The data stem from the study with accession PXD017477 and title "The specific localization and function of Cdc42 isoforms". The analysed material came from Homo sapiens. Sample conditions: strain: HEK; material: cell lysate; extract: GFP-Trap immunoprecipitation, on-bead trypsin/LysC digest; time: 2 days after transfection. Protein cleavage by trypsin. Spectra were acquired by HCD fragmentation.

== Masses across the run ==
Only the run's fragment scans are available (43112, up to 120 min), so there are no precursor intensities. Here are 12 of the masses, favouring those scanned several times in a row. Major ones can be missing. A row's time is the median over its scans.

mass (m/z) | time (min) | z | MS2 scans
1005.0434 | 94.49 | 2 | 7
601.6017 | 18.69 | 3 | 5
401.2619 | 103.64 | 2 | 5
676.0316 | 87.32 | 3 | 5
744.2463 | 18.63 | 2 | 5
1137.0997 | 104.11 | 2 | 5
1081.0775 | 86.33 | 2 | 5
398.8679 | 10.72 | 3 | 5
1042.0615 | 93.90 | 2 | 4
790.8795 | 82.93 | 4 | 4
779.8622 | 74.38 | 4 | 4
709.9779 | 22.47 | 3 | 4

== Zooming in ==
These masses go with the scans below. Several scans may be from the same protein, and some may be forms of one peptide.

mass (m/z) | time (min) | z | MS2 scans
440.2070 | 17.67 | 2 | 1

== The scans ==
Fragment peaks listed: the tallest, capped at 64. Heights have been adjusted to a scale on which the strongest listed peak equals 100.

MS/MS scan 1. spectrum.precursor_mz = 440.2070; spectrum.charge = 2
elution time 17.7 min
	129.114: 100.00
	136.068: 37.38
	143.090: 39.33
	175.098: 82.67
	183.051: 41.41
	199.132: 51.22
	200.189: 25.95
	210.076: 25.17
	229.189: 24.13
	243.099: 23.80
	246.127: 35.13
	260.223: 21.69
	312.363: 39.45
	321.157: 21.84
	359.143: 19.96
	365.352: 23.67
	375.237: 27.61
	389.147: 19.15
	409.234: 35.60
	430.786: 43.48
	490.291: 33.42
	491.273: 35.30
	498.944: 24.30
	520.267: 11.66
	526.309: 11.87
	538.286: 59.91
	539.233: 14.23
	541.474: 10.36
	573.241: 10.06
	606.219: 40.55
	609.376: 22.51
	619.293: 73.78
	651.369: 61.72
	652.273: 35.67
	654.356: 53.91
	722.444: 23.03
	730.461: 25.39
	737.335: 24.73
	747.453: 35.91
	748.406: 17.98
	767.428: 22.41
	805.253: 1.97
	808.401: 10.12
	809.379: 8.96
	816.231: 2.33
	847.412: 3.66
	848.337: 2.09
Match: AAMDAVCAK [90%]
From: N-alpha-acetyltransferase 40 (NAA40, Q86UY6)
Peak assignments: 246.127: y(5)²⁺; 321.157: y(3); 389.147: b(4); 491.273: y(5); 737.335: y(7); 808.401: y(8)

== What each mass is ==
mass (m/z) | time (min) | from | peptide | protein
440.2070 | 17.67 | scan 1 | AAMDAVCAK | NAA40